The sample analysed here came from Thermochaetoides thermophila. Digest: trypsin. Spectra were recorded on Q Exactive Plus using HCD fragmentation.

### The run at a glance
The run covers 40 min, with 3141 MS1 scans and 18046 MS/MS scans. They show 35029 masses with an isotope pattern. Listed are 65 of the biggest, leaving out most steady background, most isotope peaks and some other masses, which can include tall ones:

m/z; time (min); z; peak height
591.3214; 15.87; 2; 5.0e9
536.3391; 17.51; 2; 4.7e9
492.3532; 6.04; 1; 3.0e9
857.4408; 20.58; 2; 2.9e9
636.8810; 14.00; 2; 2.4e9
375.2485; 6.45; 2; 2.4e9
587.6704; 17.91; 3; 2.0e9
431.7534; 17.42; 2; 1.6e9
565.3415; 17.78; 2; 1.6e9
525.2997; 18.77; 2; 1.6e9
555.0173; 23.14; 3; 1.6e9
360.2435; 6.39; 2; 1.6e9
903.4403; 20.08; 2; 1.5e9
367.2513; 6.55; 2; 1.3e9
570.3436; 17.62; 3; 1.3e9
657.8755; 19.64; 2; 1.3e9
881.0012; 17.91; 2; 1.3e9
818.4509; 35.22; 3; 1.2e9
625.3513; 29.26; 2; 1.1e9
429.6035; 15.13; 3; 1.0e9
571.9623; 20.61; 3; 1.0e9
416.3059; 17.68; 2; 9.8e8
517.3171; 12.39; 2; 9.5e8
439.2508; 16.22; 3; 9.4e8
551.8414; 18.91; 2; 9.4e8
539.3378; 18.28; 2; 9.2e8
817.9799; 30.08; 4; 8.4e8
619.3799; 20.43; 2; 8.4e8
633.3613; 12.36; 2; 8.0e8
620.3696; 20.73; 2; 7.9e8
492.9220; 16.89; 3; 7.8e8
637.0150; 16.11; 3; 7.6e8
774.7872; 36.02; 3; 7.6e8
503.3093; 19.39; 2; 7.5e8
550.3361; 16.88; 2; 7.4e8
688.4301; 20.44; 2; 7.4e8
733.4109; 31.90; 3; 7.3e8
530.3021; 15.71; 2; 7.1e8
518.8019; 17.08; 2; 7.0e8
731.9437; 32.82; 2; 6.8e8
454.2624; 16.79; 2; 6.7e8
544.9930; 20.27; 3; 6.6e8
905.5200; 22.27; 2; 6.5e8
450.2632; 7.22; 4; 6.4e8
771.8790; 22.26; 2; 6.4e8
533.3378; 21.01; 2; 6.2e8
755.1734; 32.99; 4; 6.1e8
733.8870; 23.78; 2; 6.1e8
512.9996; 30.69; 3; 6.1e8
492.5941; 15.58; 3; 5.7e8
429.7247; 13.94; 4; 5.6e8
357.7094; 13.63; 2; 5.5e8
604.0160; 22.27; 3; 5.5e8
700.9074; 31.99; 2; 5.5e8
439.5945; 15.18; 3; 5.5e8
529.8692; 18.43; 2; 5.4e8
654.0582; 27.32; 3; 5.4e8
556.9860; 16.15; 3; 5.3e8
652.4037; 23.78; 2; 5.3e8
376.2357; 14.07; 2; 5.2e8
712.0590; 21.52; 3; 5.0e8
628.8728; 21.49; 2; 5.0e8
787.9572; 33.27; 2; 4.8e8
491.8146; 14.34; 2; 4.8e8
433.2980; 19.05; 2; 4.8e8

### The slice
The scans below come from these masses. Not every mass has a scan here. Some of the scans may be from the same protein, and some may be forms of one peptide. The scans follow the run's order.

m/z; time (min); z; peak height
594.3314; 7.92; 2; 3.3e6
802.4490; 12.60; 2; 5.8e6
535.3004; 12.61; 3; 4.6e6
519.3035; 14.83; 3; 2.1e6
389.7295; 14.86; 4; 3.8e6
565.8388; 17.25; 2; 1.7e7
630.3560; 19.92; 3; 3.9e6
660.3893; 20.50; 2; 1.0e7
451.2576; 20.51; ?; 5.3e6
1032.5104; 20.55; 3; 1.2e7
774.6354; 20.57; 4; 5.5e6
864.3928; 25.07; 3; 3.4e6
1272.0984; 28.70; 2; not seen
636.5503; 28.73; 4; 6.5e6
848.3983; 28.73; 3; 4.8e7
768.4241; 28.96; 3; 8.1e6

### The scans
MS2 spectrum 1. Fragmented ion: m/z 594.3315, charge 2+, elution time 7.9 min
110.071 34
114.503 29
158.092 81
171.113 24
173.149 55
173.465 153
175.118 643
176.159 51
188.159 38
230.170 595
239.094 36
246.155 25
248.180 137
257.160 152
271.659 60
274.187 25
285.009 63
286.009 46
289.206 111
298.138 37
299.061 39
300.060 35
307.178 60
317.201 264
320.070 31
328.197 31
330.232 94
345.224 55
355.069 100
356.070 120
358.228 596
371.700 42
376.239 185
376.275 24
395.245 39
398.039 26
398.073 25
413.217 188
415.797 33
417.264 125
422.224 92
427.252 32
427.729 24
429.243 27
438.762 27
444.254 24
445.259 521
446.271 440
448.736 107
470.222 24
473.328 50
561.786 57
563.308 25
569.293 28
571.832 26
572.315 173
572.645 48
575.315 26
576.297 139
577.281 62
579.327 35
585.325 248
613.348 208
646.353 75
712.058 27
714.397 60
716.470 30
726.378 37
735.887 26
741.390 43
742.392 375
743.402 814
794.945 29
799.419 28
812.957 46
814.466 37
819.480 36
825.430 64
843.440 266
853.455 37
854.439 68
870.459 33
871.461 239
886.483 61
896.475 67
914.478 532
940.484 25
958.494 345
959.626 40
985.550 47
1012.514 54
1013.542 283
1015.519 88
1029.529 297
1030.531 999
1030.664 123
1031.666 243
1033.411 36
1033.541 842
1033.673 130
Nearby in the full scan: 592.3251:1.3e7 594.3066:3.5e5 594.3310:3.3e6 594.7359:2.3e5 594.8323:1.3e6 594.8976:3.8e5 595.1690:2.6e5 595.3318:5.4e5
Proposed sequence: [TMT6plex]-SQPAETAVR - 0.99
Protein: Uncharacterized protein (CTHT_0024420, G0S5D5, Chaetomium thermophilum)
Assigned peaks:
y1: 175.12
y2: 274.19
y3: 345.22
y4: 446.27
y5: 575.32
y6: 646.35
y7: 743.40
y8: 871.46
b1: 317.20
b2: 445.26
b4: 613.35
b5: 742.39
b6: 843.44
b7: 914.48
b8: 1013.54
y1-17: 158.09
y2-17: 257.16
y3-17: 328.20
y4-17: 429.24
y7-17: 726.38
y8-18: 853.46
y8-17: 854.44
b2-18: 427.25
b6-18: 825.43
a1: 289.21
a2: 417.26
a5: 714.40
a7: 886.48
a8: 985.55
p-18^2+: 585.33
internal AV: 171.11
internal PAE: 298.14
internal PAETA: 470.22
internal PAETAV: 569.29
tag ion: 230.17

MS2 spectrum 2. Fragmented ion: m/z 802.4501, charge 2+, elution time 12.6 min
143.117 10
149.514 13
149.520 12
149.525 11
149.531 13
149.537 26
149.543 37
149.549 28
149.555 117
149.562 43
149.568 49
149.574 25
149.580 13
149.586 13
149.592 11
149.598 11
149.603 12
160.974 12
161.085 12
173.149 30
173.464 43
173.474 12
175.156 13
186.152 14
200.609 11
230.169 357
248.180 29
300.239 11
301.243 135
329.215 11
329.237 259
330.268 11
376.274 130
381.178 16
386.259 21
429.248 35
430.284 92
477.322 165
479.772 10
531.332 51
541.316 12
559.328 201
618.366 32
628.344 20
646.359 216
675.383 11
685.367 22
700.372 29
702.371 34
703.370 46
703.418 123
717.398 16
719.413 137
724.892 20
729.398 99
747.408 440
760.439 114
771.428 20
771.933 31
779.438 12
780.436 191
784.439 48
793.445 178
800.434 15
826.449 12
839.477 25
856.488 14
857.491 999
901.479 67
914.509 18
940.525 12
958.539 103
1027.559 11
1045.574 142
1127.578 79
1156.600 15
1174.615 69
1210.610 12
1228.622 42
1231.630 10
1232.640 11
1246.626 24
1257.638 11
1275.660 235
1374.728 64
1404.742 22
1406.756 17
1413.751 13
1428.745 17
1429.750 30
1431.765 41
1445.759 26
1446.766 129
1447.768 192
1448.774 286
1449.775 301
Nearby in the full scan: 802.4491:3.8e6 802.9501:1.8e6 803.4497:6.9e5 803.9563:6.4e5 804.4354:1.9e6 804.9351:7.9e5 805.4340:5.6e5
Proposed sequence: [TMT6plex]-VTESTPGPETK[TMT6plex] - 0.99
Protein: Altered inheritance of mitochondria protein 21 (CTHT_0042770, G0SAM1, Chaetomium thermophilum)
Assigned peaks:
y1: 376.27
y2: 477.32
y4: 703.42
y5: 760.44
y6: 857.49
y6^2+: 429.25
y7: 958.54
y7^2+: 479.77
y8: 1045.57
y9: 1174.62
y10: 1275.66
b1: 329.24
b2: 430.28
b3: 559.33
b4: 646.36
b5: 747.41
b7: 901.48
b9: 1127.58
b10: 1228.62
y6-18: 839.48
y7-18: 940.53
y8-18: 1027.56
y9-18: 1156.60
y10-18: 1257.64
b3-18: 541.32
b4-18: 628.34
b5-18: 729.40
b6-18: 826.45
b10-18: 1210.61
a1: 301.24
a3: 531.33
a4: 618.37
a5: 719.41
p-18^2+: 793.45
internal PGPE: 381.18
tag ion: 230.17

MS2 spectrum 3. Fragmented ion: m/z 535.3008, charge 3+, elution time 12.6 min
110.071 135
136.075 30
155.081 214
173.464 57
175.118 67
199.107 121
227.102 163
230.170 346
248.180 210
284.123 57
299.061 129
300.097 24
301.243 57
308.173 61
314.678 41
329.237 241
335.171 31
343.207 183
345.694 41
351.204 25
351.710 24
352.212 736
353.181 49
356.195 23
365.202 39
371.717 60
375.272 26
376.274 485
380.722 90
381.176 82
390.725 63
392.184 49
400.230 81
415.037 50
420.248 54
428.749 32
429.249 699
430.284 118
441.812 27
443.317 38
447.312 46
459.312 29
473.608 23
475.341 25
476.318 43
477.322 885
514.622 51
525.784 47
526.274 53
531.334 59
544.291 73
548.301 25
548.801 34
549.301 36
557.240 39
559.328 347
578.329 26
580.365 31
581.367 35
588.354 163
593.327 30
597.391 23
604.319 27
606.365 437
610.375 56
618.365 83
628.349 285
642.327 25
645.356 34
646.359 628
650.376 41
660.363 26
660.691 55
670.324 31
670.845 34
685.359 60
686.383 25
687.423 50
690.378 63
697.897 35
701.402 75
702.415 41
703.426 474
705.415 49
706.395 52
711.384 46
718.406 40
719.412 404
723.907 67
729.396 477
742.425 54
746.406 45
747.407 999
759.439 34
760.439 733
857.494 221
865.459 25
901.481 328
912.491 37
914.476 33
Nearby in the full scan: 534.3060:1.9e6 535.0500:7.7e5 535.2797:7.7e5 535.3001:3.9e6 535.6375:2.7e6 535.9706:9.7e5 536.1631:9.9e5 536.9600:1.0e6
Same neutral mass as scan 2, in a different charge state and at about the same time. Recurring here: that scan's b4, b5, b7, y1, y2, y5, y6 and y6^2+.
Proposed sequence: [TMT6plex]-VTESTPGPETK[TMT6plex] - 0.99
Protein: Altered inheritance of mitochondria protein 21 (CTHT_0042770, G0SAM1, Chaetomium thermophilum)
Assigned peaks:
y1: 376.27
y2: 477.32
y3: 606.37
y4^2+: 352.21
y5: 760.44
y5^2+: 380.72
y6: 857.49
y6^2+: 429.25
b1: 329.24
b2: 430.28
b3: 559.33
b4: 646.36
b5: 747.41
b7: 901.48
y2-18: 459.31
y3-18: 588.35
y4-18^2+: 343.21
y5-18: 742.43
y5-18^2+: 371.72
y6-18^2+: 420.25
b4-18: 628.35
b5-18: 729.40
a1: 301.24
a3: 531.33
a4: 618.37
a5: 719.41
internal PG: 155.08
internal TP: 199.11
internal PE: 227.10
internal GPE: 284.12
internal TPGP: 353.18
internal PGPE: 381.18
tag ion: 230.17

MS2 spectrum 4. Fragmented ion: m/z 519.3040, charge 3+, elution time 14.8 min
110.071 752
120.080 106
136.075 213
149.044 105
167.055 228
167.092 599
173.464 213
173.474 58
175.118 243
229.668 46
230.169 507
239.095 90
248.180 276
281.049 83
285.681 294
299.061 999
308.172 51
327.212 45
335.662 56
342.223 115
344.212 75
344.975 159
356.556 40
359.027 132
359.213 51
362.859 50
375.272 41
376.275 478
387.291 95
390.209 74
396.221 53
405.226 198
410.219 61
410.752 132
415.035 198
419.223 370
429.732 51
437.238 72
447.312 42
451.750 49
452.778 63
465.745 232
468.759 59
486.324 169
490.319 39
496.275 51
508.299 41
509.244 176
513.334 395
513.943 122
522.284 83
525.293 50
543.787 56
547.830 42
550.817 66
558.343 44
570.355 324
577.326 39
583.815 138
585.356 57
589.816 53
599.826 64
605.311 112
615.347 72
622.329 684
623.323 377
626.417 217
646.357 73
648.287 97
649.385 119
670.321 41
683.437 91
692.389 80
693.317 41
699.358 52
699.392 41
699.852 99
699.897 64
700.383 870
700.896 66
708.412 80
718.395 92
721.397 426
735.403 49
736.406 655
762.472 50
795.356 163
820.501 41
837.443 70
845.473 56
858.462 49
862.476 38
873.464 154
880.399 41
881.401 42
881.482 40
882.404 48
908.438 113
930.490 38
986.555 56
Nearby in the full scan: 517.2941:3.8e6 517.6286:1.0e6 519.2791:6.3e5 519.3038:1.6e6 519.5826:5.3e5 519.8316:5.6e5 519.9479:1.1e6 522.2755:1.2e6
Proposed sequence: [TMT6plex]-EYTIHLH[Carbamidomethyl]K[TMT6plex] - 0.90
Protein: Putative 60S ribosomal protein (CTHT_0059140, G0SD68, Chaetomium thermophilum)
Assigned peaks:
y1: 376.28
y2: 570.36
y2^2+: 285.68
y3: 683.44
y3^2+: 342.22
y4: 820.50
y4^2+: 410.75
b1: 359.21
b3: 623.32
b4: 736.41
b5: 873.46
b5^2+: 437.24
b6: 986.56
b3-18: 605.31
b4-18: 718.40
a4: 708.41
a5: 845.47
imm H: 110.07
imm Y: 136.08
tag ion: 230.17

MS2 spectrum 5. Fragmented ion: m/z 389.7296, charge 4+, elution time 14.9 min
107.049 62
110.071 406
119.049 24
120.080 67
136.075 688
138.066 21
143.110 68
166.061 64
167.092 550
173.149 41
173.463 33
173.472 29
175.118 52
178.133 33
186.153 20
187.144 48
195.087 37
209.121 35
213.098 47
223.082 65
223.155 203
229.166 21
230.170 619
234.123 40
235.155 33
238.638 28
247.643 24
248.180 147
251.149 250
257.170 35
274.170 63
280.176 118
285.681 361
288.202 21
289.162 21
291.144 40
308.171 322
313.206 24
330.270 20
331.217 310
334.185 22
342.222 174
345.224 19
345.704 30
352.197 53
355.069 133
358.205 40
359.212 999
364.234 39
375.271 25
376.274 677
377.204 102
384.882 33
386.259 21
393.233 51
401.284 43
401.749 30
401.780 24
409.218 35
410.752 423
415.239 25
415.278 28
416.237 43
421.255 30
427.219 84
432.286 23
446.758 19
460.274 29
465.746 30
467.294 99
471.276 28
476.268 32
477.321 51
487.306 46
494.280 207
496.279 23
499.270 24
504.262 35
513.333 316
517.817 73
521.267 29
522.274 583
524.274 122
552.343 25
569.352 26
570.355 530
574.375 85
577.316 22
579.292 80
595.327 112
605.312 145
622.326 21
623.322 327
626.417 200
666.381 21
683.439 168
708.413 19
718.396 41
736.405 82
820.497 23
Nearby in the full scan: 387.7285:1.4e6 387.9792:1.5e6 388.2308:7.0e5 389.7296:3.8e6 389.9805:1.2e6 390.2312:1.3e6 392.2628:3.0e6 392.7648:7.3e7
Same neutral mass as scan 4, at another charge and at about the same time. Shared peaks include scan 4's b4, y1, y2, y2^2+, y3, y3^2+, y4 and y4^2+.
Proposed sequence: [TMT6plex]-EYTIHLH[Carbamidomethyl]K[TMT6plex] - 0.75; else other - 0.25
Protein: Putative 60S ribosomal protein (CTHT_0059140, G0SD68, Chaetomium thermophilum), if the peptide is right
Assigned peaks:
y1: 376.27
y2: 570.36
y2^2+: 285.68
y3: 683.44
y3^2+: 342.22
y4: 820.50
y4^2+: 410.75
y4^3+: 274.17
y5^2+: 467.29
y6^2+: 517.82
b1: 359.21
b2: 522.27
b3: 623.32
b4: 736.41
y2-18: 552.34
b2-18: 504.26
b3-18: 605.31
b4-18: 718.40
a1: 331.22
a2: 494.28
a3: 595.33
a4: 708.41
internal IH-28: 223.16
internal IH: 251.15
internal LH[Carbamidomethyl]-28: 280.18
internal LH[Carbamidomethyl]: 308.17
internal TIH-18: 334.19
internal TIH: 352.20
internal IHL: 364.23
imm H: 110.07
imm Y: 136.08
tag ion: 230.17

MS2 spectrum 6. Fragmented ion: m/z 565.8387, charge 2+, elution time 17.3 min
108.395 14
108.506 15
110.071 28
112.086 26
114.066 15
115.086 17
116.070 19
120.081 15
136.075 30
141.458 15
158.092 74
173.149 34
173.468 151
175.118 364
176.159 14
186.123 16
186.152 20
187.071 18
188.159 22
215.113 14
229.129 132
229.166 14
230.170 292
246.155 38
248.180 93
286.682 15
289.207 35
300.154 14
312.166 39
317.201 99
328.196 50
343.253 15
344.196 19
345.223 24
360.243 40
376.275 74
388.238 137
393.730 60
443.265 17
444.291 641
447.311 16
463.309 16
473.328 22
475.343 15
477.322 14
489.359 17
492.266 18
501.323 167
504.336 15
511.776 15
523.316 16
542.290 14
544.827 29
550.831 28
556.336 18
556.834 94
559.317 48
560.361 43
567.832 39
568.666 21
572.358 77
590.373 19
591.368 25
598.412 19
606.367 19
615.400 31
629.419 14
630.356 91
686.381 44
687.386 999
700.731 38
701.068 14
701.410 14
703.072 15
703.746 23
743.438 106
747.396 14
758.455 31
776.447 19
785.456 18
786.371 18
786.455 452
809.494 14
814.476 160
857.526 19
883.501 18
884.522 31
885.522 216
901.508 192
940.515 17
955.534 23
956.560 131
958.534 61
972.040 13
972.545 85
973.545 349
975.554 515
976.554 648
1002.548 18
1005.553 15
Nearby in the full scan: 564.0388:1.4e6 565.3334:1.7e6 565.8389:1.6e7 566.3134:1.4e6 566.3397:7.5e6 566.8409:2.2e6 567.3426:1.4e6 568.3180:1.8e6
Proposed sequence: [TMT6plex]-SAIADVVAR - 0.99
Protein: Putative 60S ribosomal protein (CTHT_0059140, G0SD68, Chaetomium thermophilum)
Assigned peaks:
y1: 175.12
y2: 246.16
y3: 345.22
y4: 444.29
y5: 559.32
y6: 630.36
y7: 743.44
y8: 814.48
b1: 317.20
b2: 388.24
b3: 501.32
b4: 572.36
b5: 687.39
b6: 786.46
b7: 885.52
b8: 956.56
y1-17: 158.09
y2-17: 229.13
y3-17: 328.20
y5-17: 542.29
a1: 289.21
a2: 360.24
a3: 473.33
a6: 758.46
a7: 857.53
p-18^2+: 556.83
internal AD: 187.07
internal IAD: 300.15
imm R-17: 112.09
tag ion: 230.17

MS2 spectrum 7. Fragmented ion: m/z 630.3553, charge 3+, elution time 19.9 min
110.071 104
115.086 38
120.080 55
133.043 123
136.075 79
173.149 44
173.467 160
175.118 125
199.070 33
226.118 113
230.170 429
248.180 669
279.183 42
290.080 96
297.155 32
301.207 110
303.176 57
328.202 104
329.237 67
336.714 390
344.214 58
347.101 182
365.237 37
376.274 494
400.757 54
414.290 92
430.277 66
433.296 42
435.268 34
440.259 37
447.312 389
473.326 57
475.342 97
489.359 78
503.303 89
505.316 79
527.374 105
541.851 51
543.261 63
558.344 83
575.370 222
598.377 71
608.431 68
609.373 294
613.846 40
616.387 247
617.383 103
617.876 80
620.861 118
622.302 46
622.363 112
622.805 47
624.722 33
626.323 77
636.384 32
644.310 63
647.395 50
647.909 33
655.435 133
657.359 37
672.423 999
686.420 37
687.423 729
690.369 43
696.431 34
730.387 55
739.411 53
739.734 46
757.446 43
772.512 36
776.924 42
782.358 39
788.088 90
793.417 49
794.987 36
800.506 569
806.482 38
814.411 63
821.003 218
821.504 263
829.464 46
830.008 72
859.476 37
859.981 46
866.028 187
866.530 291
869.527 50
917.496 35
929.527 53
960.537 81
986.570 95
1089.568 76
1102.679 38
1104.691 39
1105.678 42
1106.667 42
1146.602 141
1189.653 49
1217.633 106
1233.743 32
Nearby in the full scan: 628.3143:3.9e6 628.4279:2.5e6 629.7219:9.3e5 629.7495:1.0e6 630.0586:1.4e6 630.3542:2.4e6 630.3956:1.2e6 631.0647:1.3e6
Proposed sequence: [TMT6plex]-VSSIAIC[Carbamidomethyl]EGAPQAK[TMT6plex] - 0.99
Protein: Uncharacterized protein (CTHT_0024420, G0S5D5, Chaetomium thermophilum)
Assigned peaks:
y1: 376.27
y2: 447.31
y3: 575.37
y4: 672.42
y4^2+: 336.71
y7: 929.53
b1: 329.24
b3: 503.30
b4: 616.39
b5: 687.42
b6: 800.51
b7: 960.54
b9: 1146.60
b10: 1217.63
y3-17: 558.34
y4-17^2+: 328.20
b4-18: 598.38
a6: 772.51
internal PQ: 226.12
internal C[Carbamidomethyl]E: 290.08
internal APQ: 297.16
internal C[Carbamidomethyl]EG: 347.10
imm C(cam): 133.04
tag ion: 230.17

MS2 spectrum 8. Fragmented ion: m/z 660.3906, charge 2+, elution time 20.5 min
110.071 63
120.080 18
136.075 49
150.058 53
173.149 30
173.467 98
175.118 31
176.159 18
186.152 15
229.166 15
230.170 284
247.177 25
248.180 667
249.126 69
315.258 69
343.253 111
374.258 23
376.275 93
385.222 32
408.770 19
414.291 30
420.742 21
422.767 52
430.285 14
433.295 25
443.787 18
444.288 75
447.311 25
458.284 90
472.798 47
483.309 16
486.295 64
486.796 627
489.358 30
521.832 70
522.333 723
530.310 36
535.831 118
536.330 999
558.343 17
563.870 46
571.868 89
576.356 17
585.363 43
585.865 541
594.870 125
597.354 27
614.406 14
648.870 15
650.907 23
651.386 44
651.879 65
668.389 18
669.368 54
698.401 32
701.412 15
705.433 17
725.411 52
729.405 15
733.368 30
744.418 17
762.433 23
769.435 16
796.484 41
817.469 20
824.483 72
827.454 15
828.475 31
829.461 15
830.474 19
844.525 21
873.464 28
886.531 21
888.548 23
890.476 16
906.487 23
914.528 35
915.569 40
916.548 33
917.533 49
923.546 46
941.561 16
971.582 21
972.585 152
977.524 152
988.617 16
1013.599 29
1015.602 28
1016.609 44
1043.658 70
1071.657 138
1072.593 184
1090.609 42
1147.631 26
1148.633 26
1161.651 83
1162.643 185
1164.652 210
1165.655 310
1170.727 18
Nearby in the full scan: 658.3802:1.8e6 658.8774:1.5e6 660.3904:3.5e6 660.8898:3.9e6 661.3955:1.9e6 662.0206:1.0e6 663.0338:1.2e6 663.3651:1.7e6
Proposed sequence: [TMT6plex]-ISQWQ[Deamidated]AK[TMT6plex] - 0.75; else other - 0.25
Protein: Eukaryotic translation initiation factor 3 subunit H (CTHT_0031570, G0S4M8, Chaetomium thermophilum), if the peptide is right
Assigned peaks:
y1: 376.28
y2: 447.31
y3: 576.36
y4: 762.43
y6: 977.52
b1: 343.25
b2: 430.29
b3: 558.34
b4: 744.42
b5: 873.46
a1: 315.26
p-18^2+: 651.39
p-17^2+: 651.88
tag ion: 230.17

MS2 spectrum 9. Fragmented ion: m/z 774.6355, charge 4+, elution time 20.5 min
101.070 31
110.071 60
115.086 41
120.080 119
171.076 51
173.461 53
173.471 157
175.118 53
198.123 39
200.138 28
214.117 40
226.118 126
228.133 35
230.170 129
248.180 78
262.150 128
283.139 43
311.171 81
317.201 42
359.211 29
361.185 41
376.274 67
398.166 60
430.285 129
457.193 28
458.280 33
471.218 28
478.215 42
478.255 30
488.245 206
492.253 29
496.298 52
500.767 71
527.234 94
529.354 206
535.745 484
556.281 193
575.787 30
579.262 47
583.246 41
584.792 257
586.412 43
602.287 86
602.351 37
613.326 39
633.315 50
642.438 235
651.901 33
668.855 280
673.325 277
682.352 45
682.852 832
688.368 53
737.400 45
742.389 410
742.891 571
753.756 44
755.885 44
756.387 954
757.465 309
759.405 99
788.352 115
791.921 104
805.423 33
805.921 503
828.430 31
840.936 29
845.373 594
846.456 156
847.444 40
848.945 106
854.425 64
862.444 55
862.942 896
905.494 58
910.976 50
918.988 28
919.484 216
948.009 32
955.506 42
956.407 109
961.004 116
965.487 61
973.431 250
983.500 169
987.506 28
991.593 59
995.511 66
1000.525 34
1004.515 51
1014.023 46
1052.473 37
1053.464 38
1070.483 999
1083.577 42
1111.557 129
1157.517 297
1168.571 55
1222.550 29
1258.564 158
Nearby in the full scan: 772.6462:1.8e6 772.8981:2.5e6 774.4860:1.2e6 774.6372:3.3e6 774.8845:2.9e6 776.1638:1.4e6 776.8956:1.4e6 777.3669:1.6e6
Proposed sequence: [TMT6plex]-EVTEASHQGPVFVNLTSPQGDANPESR - 0.99
Protein: Phosducin-like protein (CTHT_0014620, G0S1S3, Chaetomium thermophilum)
Assigned peaks:
y1: 175.12
y2: 262.15
y4: 488.25
y5: 602.29
y6: 673.33
y7: 788.35
y8: 845.37
y9: 973.43
y10: 1070.48
y10^2+: 535.75
y11: 1157.52
y11^2+: 579.26
y12: 1258.56
b1: 359.21
b2: 458.28
b4: 688.37
b5: 759.41
b7: 983.50
b7^2+: 492.25
b8: 1111.56
b8^2+: 556.28
b9: 1168.57
b9^2+: 584.79
b10^2+: 633.32
b11^2+: 682.85
b12^2+: 756.39
b13^2+: 805.92
b14^2+: 862.94
b15^2+: 919.48
y4-17: 471.22
y9-17: 956.41
y9-18^2+: 478.22
y10-18: 1052.47
y10-17: 1053.46
y10-17^2+: 527.23
b6-18: 828.43
b7-18: 965.49
b9-18^2+: 575.79
b14-17^2+: 854.43
b15-17^2+: 910.98
b16-18^2+: 961.00
b17-18^2+: 1004.52
a2: 430.29
a7: 955.51
internal PQ-28: 198.12
internal NL-28: 200.14
internal VN: 214.12
internal PQ: 226.12
internal NL: 228.13
internal QGP: 283.14
internal FVN: 361.19
internal PQGD: 398.17
internal PQGDAN: 583.25
imm Q: 101.07
imm H: 110.07
imm F: 120.08
tag ion: 230.17

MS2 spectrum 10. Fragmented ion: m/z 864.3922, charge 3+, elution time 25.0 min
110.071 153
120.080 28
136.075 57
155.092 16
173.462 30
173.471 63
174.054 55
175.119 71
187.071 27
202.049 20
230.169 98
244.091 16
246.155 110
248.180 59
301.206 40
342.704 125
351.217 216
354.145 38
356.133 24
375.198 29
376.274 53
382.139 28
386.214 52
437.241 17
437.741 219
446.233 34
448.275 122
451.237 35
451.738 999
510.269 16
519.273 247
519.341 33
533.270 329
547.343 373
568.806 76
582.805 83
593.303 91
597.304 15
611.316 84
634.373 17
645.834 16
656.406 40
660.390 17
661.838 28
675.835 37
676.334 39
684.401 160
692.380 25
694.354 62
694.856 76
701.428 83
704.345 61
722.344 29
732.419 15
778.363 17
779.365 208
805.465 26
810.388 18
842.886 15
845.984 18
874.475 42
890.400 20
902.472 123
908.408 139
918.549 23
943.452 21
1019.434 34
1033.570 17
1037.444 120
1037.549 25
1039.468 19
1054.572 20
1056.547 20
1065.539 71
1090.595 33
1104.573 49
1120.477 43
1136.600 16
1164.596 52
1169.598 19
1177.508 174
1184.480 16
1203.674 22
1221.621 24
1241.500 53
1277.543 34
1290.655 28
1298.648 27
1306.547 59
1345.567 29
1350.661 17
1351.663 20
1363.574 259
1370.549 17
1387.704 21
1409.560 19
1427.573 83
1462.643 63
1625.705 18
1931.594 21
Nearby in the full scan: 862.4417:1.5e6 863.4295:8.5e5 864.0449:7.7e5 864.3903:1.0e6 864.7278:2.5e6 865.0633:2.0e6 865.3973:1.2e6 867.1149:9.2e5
Proposed sequence: [TMT6plex]-AFVHW[Dioxidation]YVGEGM[Oxidation]EEGEFAEAR - 0.90
Protein: Tubulin alpha chain (CTHT_0015250, G0S1Y1, Chaetomium thermophilum)
Assigned peaks:
y1: 175.12
y2: 246.16
y3: 375.20
y4: 446.23
y5: 593.30
y6: 722.34
y7: 779.37
y8: 908.41
y9: 1037.44
y10: 1184.48
y11: 1241.50
y12: 1370.55
y13: 1427.57
b1: 301.21
b2: 448.28
b3: 547.34
b4: 684.40
b4^2+: 342.70
b5: 902.47
b5^2+: 451.74
b6: 1065.54
b6^2+: 533.27
b7: 1164.60
b7^2+: 582.81
b8: 1221.62
b8^2+: 611.32
b9: 1350.66
b9^2+: 675.84
b10^2+: 704.35
y8-18: 890.40
y9-18: 1019.43
y11-64: 1177.51
y12-64: 1306.55
y13-64: 1363.57
y13-18: 1409.56
y14-64: 1462.64
y15-64: 1625.71
a4: 656.41
a5: 874.48
a7: 1136.60
internal GE: 187.07
internal GEG: 244.09
internal W[Dioxidation]Y-28: 354.15
internal HW[Dioxidation]: 356.13
internal W[Dioxidation]Y: 382.14
imm H: 110.07
imm F: 120.08
imm Y: 136.08
tag ion: 230.17
b9^2+ 13C: 676.33
b9 13C: 1351.66

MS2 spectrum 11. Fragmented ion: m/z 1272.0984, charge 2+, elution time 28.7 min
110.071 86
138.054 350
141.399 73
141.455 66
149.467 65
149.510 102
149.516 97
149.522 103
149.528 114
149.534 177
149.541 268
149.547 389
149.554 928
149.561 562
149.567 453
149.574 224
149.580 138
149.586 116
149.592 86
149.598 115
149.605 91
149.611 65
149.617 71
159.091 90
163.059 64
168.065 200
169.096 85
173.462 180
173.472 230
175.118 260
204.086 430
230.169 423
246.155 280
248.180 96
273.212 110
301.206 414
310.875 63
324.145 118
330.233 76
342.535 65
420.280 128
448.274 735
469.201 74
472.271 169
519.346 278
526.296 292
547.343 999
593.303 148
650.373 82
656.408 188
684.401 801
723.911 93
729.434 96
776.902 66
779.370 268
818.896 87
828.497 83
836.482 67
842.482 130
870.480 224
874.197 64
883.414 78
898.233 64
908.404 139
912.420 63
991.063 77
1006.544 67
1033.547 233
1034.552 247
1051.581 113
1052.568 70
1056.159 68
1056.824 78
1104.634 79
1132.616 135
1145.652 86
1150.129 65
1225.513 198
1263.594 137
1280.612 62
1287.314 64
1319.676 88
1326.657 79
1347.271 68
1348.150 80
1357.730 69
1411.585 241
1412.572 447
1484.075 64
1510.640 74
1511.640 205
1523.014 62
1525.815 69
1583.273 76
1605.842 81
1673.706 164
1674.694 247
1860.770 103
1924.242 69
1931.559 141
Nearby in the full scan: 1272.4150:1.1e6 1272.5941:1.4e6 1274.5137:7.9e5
Compared with scan 10, this peptide measures about 47.97 Da lighter. Shared peaks include scan 10's b2, b3, b4, y1, y2, y5, y7 and y8.
Proposed sequence: [TMT6plex]-AFVHWYVGEGMEEGEFAEAR - 0.99
Protein: Tubulin alpha chain (CTHT_0015250, G0S1Y1, Chaetomium thermophilum)
Assigned peaks:
y1: 175.12
y2: 246.16
y5: 593.30
y7: 779.37
y8: 908.40
y11: 1225.51
y13: 1411.59
y14: 1510.64
y15: 1673.71
b1: 301.21
b2: 448.27
b3: 547.34
b4: 684.40
b5: 870.48
b6: 1033.55
b7: 1132.62
a1: 273.21
a2: 420.28
a3: 519.35
a4: 656.41
a5: 842.48
imm H: 110.07
imm W: 159.09
tag ion: 230.17
b6 13C: 1034.55

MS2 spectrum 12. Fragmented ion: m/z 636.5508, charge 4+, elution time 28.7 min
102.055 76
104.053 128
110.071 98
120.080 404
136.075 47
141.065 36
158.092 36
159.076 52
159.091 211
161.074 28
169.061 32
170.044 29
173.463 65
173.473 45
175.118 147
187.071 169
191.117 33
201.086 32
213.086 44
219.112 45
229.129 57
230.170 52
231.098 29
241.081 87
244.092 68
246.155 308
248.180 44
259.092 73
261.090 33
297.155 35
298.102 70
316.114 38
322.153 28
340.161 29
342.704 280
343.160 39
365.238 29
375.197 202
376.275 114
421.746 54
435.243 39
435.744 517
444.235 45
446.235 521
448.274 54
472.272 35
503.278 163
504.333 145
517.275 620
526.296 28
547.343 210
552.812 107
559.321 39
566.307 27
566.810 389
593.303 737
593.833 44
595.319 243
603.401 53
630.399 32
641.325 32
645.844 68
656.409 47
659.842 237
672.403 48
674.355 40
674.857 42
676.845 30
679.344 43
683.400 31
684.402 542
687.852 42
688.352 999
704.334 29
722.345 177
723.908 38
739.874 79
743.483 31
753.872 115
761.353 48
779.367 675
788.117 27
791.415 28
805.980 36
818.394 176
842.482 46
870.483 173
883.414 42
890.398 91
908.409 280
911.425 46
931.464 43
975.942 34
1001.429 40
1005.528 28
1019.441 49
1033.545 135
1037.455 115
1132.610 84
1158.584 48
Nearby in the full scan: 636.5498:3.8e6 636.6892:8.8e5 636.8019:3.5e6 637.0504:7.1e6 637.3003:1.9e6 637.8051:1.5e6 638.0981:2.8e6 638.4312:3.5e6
The same neutral mass as scan 11, at another charge and at about the same time. Recurring here: scan 11's b5, b6, b7, y1, y2, y5, y7 and y8.
Proposed sequence: [TMT6plex]-AFVHWYVGEGMEEGEFAEAR - 0.99
Protein: Tubulin alpha chain (CTHT_0015250, G0S1Y1, Chaetomium thermophilum)
Assigned peaks:
y1: 175.12
y2: 246.16
y3: 375.20
y4: 446.24
y5: 593.30
y5^2+: 297.16
y6: 722.35
y7: 779.37
y8: 908.41
y9: 1037.46
b2: 448.27
b3: 547.34
b4: 684.40
b4^2+: 342.70
b5: 870.48
b5^2+: 435.74
b6: 1033.55
b6^2+: 517.28
b7: 1132.61
b7^2+: 566.81
b8^2+: 595.32
b9^2+: 659.84
b10^2+: 688.35
b11^2+: 753.87
b12^2+: 818.39
b14^2+: 911.43
b15^2+: 975.94
y1-17: 158.09
y2-17: 229.13
y6-18: 704.33
y7-18: 761.35
y8-18: 890.40
y9-18: 1019.44
b10-18^2+: 679.34
a4: 656.41
a5: 842.48
internal GE-28: 159.08
internal GE-18: 169.06
internal GE: 187.07
internal FA-28: 191.12
internal AE: 201.09
internal FA: 219.11
internal EE-28: 231.10
internal EE-18: 241.08
internal GEG: 244.09
internal EE: 259.09
internal ME: 261.09
internal EEG-18: 298.10
internal EEG: 316.11
internal VGEG: 343.16
imm E: 102.06
imm M: 104.05
imm H: 110.07
imm F: 120.08
imm Y: 136.08
imm W: 159.09
tag ion: 230.17

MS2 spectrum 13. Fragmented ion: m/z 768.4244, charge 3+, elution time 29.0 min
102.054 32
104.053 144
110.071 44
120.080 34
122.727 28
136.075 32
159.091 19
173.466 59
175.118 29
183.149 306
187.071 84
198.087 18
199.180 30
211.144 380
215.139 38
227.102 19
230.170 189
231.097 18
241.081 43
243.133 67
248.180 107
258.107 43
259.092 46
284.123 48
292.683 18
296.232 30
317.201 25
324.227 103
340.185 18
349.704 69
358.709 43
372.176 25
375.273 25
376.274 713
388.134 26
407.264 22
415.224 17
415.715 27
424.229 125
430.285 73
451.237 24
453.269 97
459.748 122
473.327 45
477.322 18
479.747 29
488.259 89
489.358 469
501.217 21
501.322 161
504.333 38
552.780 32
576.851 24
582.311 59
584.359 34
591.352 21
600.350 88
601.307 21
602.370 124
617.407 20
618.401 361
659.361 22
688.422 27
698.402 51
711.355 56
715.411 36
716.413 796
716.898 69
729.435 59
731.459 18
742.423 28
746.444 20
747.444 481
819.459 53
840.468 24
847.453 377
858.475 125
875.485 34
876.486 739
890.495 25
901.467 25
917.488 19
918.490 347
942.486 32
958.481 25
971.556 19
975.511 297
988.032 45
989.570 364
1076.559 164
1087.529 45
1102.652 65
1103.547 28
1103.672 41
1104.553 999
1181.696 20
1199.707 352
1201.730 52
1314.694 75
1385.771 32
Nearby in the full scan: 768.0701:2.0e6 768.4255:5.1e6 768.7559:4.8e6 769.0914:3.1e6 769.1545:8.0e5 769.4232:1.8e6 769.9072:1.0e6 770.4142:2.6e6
Proposed sequence: [TMT6plex]-SLATNMAGEPLIEEEIK[TMT6plex] - 0.99
Protein: Altered inheritance of mitochondria protein 21 (CTHT_0042770, G0SAM1, Chaetomium thermophilum)
Assigned peaks:
y1: 376.27
y2: 489.36
y3: 618.40
y4: 747.44
y5: 876.49
y6: 989.57
y7: 1102.65
y8: 1199.71
y8^2+: 600.35
y10: 1385.77
b1: 317.20
b2: 430.29
b3: 501.32
b4: 602.37
b5: 716.41
b6: 847.45
b7: 918.49
b8: 975.51
b9: 1104.55
b11: 1314.69
y4-18: 729.44
y5-18: 858.48
y6-18: 971.56
y8-18: 1181.70
y8-18^2+: 591.35
b4-18: 584.36
b5-18: 698.40
b7-17: 901.47
b8-17: 958.48
b9-17: 1087.53
a3: 473.33
a5: 688.42
a6: 819.46
a7: 890.50
a9: 1076.56
internal PL-28: 183.15
internal GE: 187.07
internal PL: 211.14
internal IE-28: 215.14
internal EP: 227.10
internal EE-28: 231.10
internal EE-18: 241.08
internal IE: 243.13
internal AGE: 258.11
internal EE: 259.09
internal GEP: 284.12
internal PLI: 324.23
internal EPL: 340.19
internal IEE: 372.18
internal EEE: 388.13
internal EPLI: 453.27
internal IEEE: 501.22
internal PLIEE: 582.31
internal PLIEEE: 711.36
imm E: 102.05
imm M: 104.05
tag ion: 230.17

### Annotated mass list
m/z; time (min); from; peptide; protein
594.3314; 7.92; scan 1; [TMT6plex]-SQPAETAVR; Uncharacterized protein (G0S5D5)
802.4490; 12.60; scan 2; [TMT6plex]-VTESTPGPETK[TMT6plex]; Altered inheritance of mitochondria protein 21 (G0SAM1)
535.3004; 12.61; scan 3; [TMT6plex]-VTESTPGPETK[TMT6plex]; Altered inheritance of mitochondria protein 21 (G0SAM1)
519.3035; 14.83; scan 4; [TMT6plex]-EYTIHLH[Carbamidomethyl]K[TMT6plex]; Putative 60S ribosomal protein (G0SD68)
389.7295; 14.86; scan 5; [TMT6plex]-EYTIHLH[Carbamidomethyl]K[TMT6plex] (uncertain); Putative 60S ribosomal protein (G0SD68), if the peptide is right
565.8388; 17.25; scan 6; [TMT6plex]-SAIADVVAR; Putative 60S ribosomal protein (G0SD68)
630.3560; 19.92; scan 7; [TMT6plex]-VSSIAIC[Carbamidomethyl]EGAPQAK[TMT6plex]; Uncharacterized protein (G0S5D5)
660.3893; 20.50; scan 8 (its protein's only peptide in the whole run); [TMT6plex]-ISQWQ[Deamidated]AK[TMT6plex] (uncertain); Eukaryotic translation initiation factor 3 subunit H (G0S4M8), if the peptide is right (rests on one peptide)
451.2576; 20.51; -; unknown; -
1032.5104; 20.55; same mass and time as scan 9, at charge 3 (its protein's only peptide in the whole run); [TMT6plex]-EVTEASHQGPVFVNLTSPQGDANPESR; Phosducin-like protein (G0S1S3) (rests on one peptide)
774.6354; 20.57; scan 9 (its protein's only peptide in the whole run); [TMT6plex]-EVTEASHQGPVFVNLTSPQGDANPESR; Phosducin-like protein (G0S1S3) (rests on one peptide)
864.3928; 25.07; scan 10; [TMT6plex]-AFVHW[Dioxidation]YVGEGM[Oxidation]EEGEFAEAR; Tubulin alpha chain (G0S1Y1)
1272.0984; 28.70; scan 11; [TMT6plex]-AFVHWYVGEGMEEGEFAEAR; Tubulin alpha chain (G0S1Y1)
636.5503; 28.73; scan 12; [TMT6plex]-AFVHWYVGEGMEEGEFAEAR; Tubulin alpha chain (G0S1Y1)
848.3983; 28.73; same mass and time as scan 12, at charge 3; [TMT6plex]-AFVHWYVGEGMEEGEFAEAR; Tubulin alpha chain (G0S1Y1)
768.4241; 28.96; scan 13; [TMT6plex]-SLATNMAGEPLIEEEIK[TMT6plex]; Altered inheritance of mitochondria protein 21 (G0SAM1)

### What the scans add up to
- Scans 1 and 7: 2 peptides of Uncharacterized protein (CTHT_0024420, G0S5D5, Chaetomium thermophilum). These scans cover residues 164-172 and 193-206 of its 252 residues.
- Scans 2, 3 and 13: 2 peptides of Altered inheritance of mitochondria protein 21 (CTHT_0042770, G0SAM1, Chaetomium thermophilum). These scans cover residues 896-923 of its 936 residues.
- Scans 4 and 6: 2 peptides of Putative 60S ribosomal protein (CTHT_0059140, G0SD68, Chaetomium thermophilum). These scans cover residues 10-26 of its 120 residues. Scan 5 may belong here too.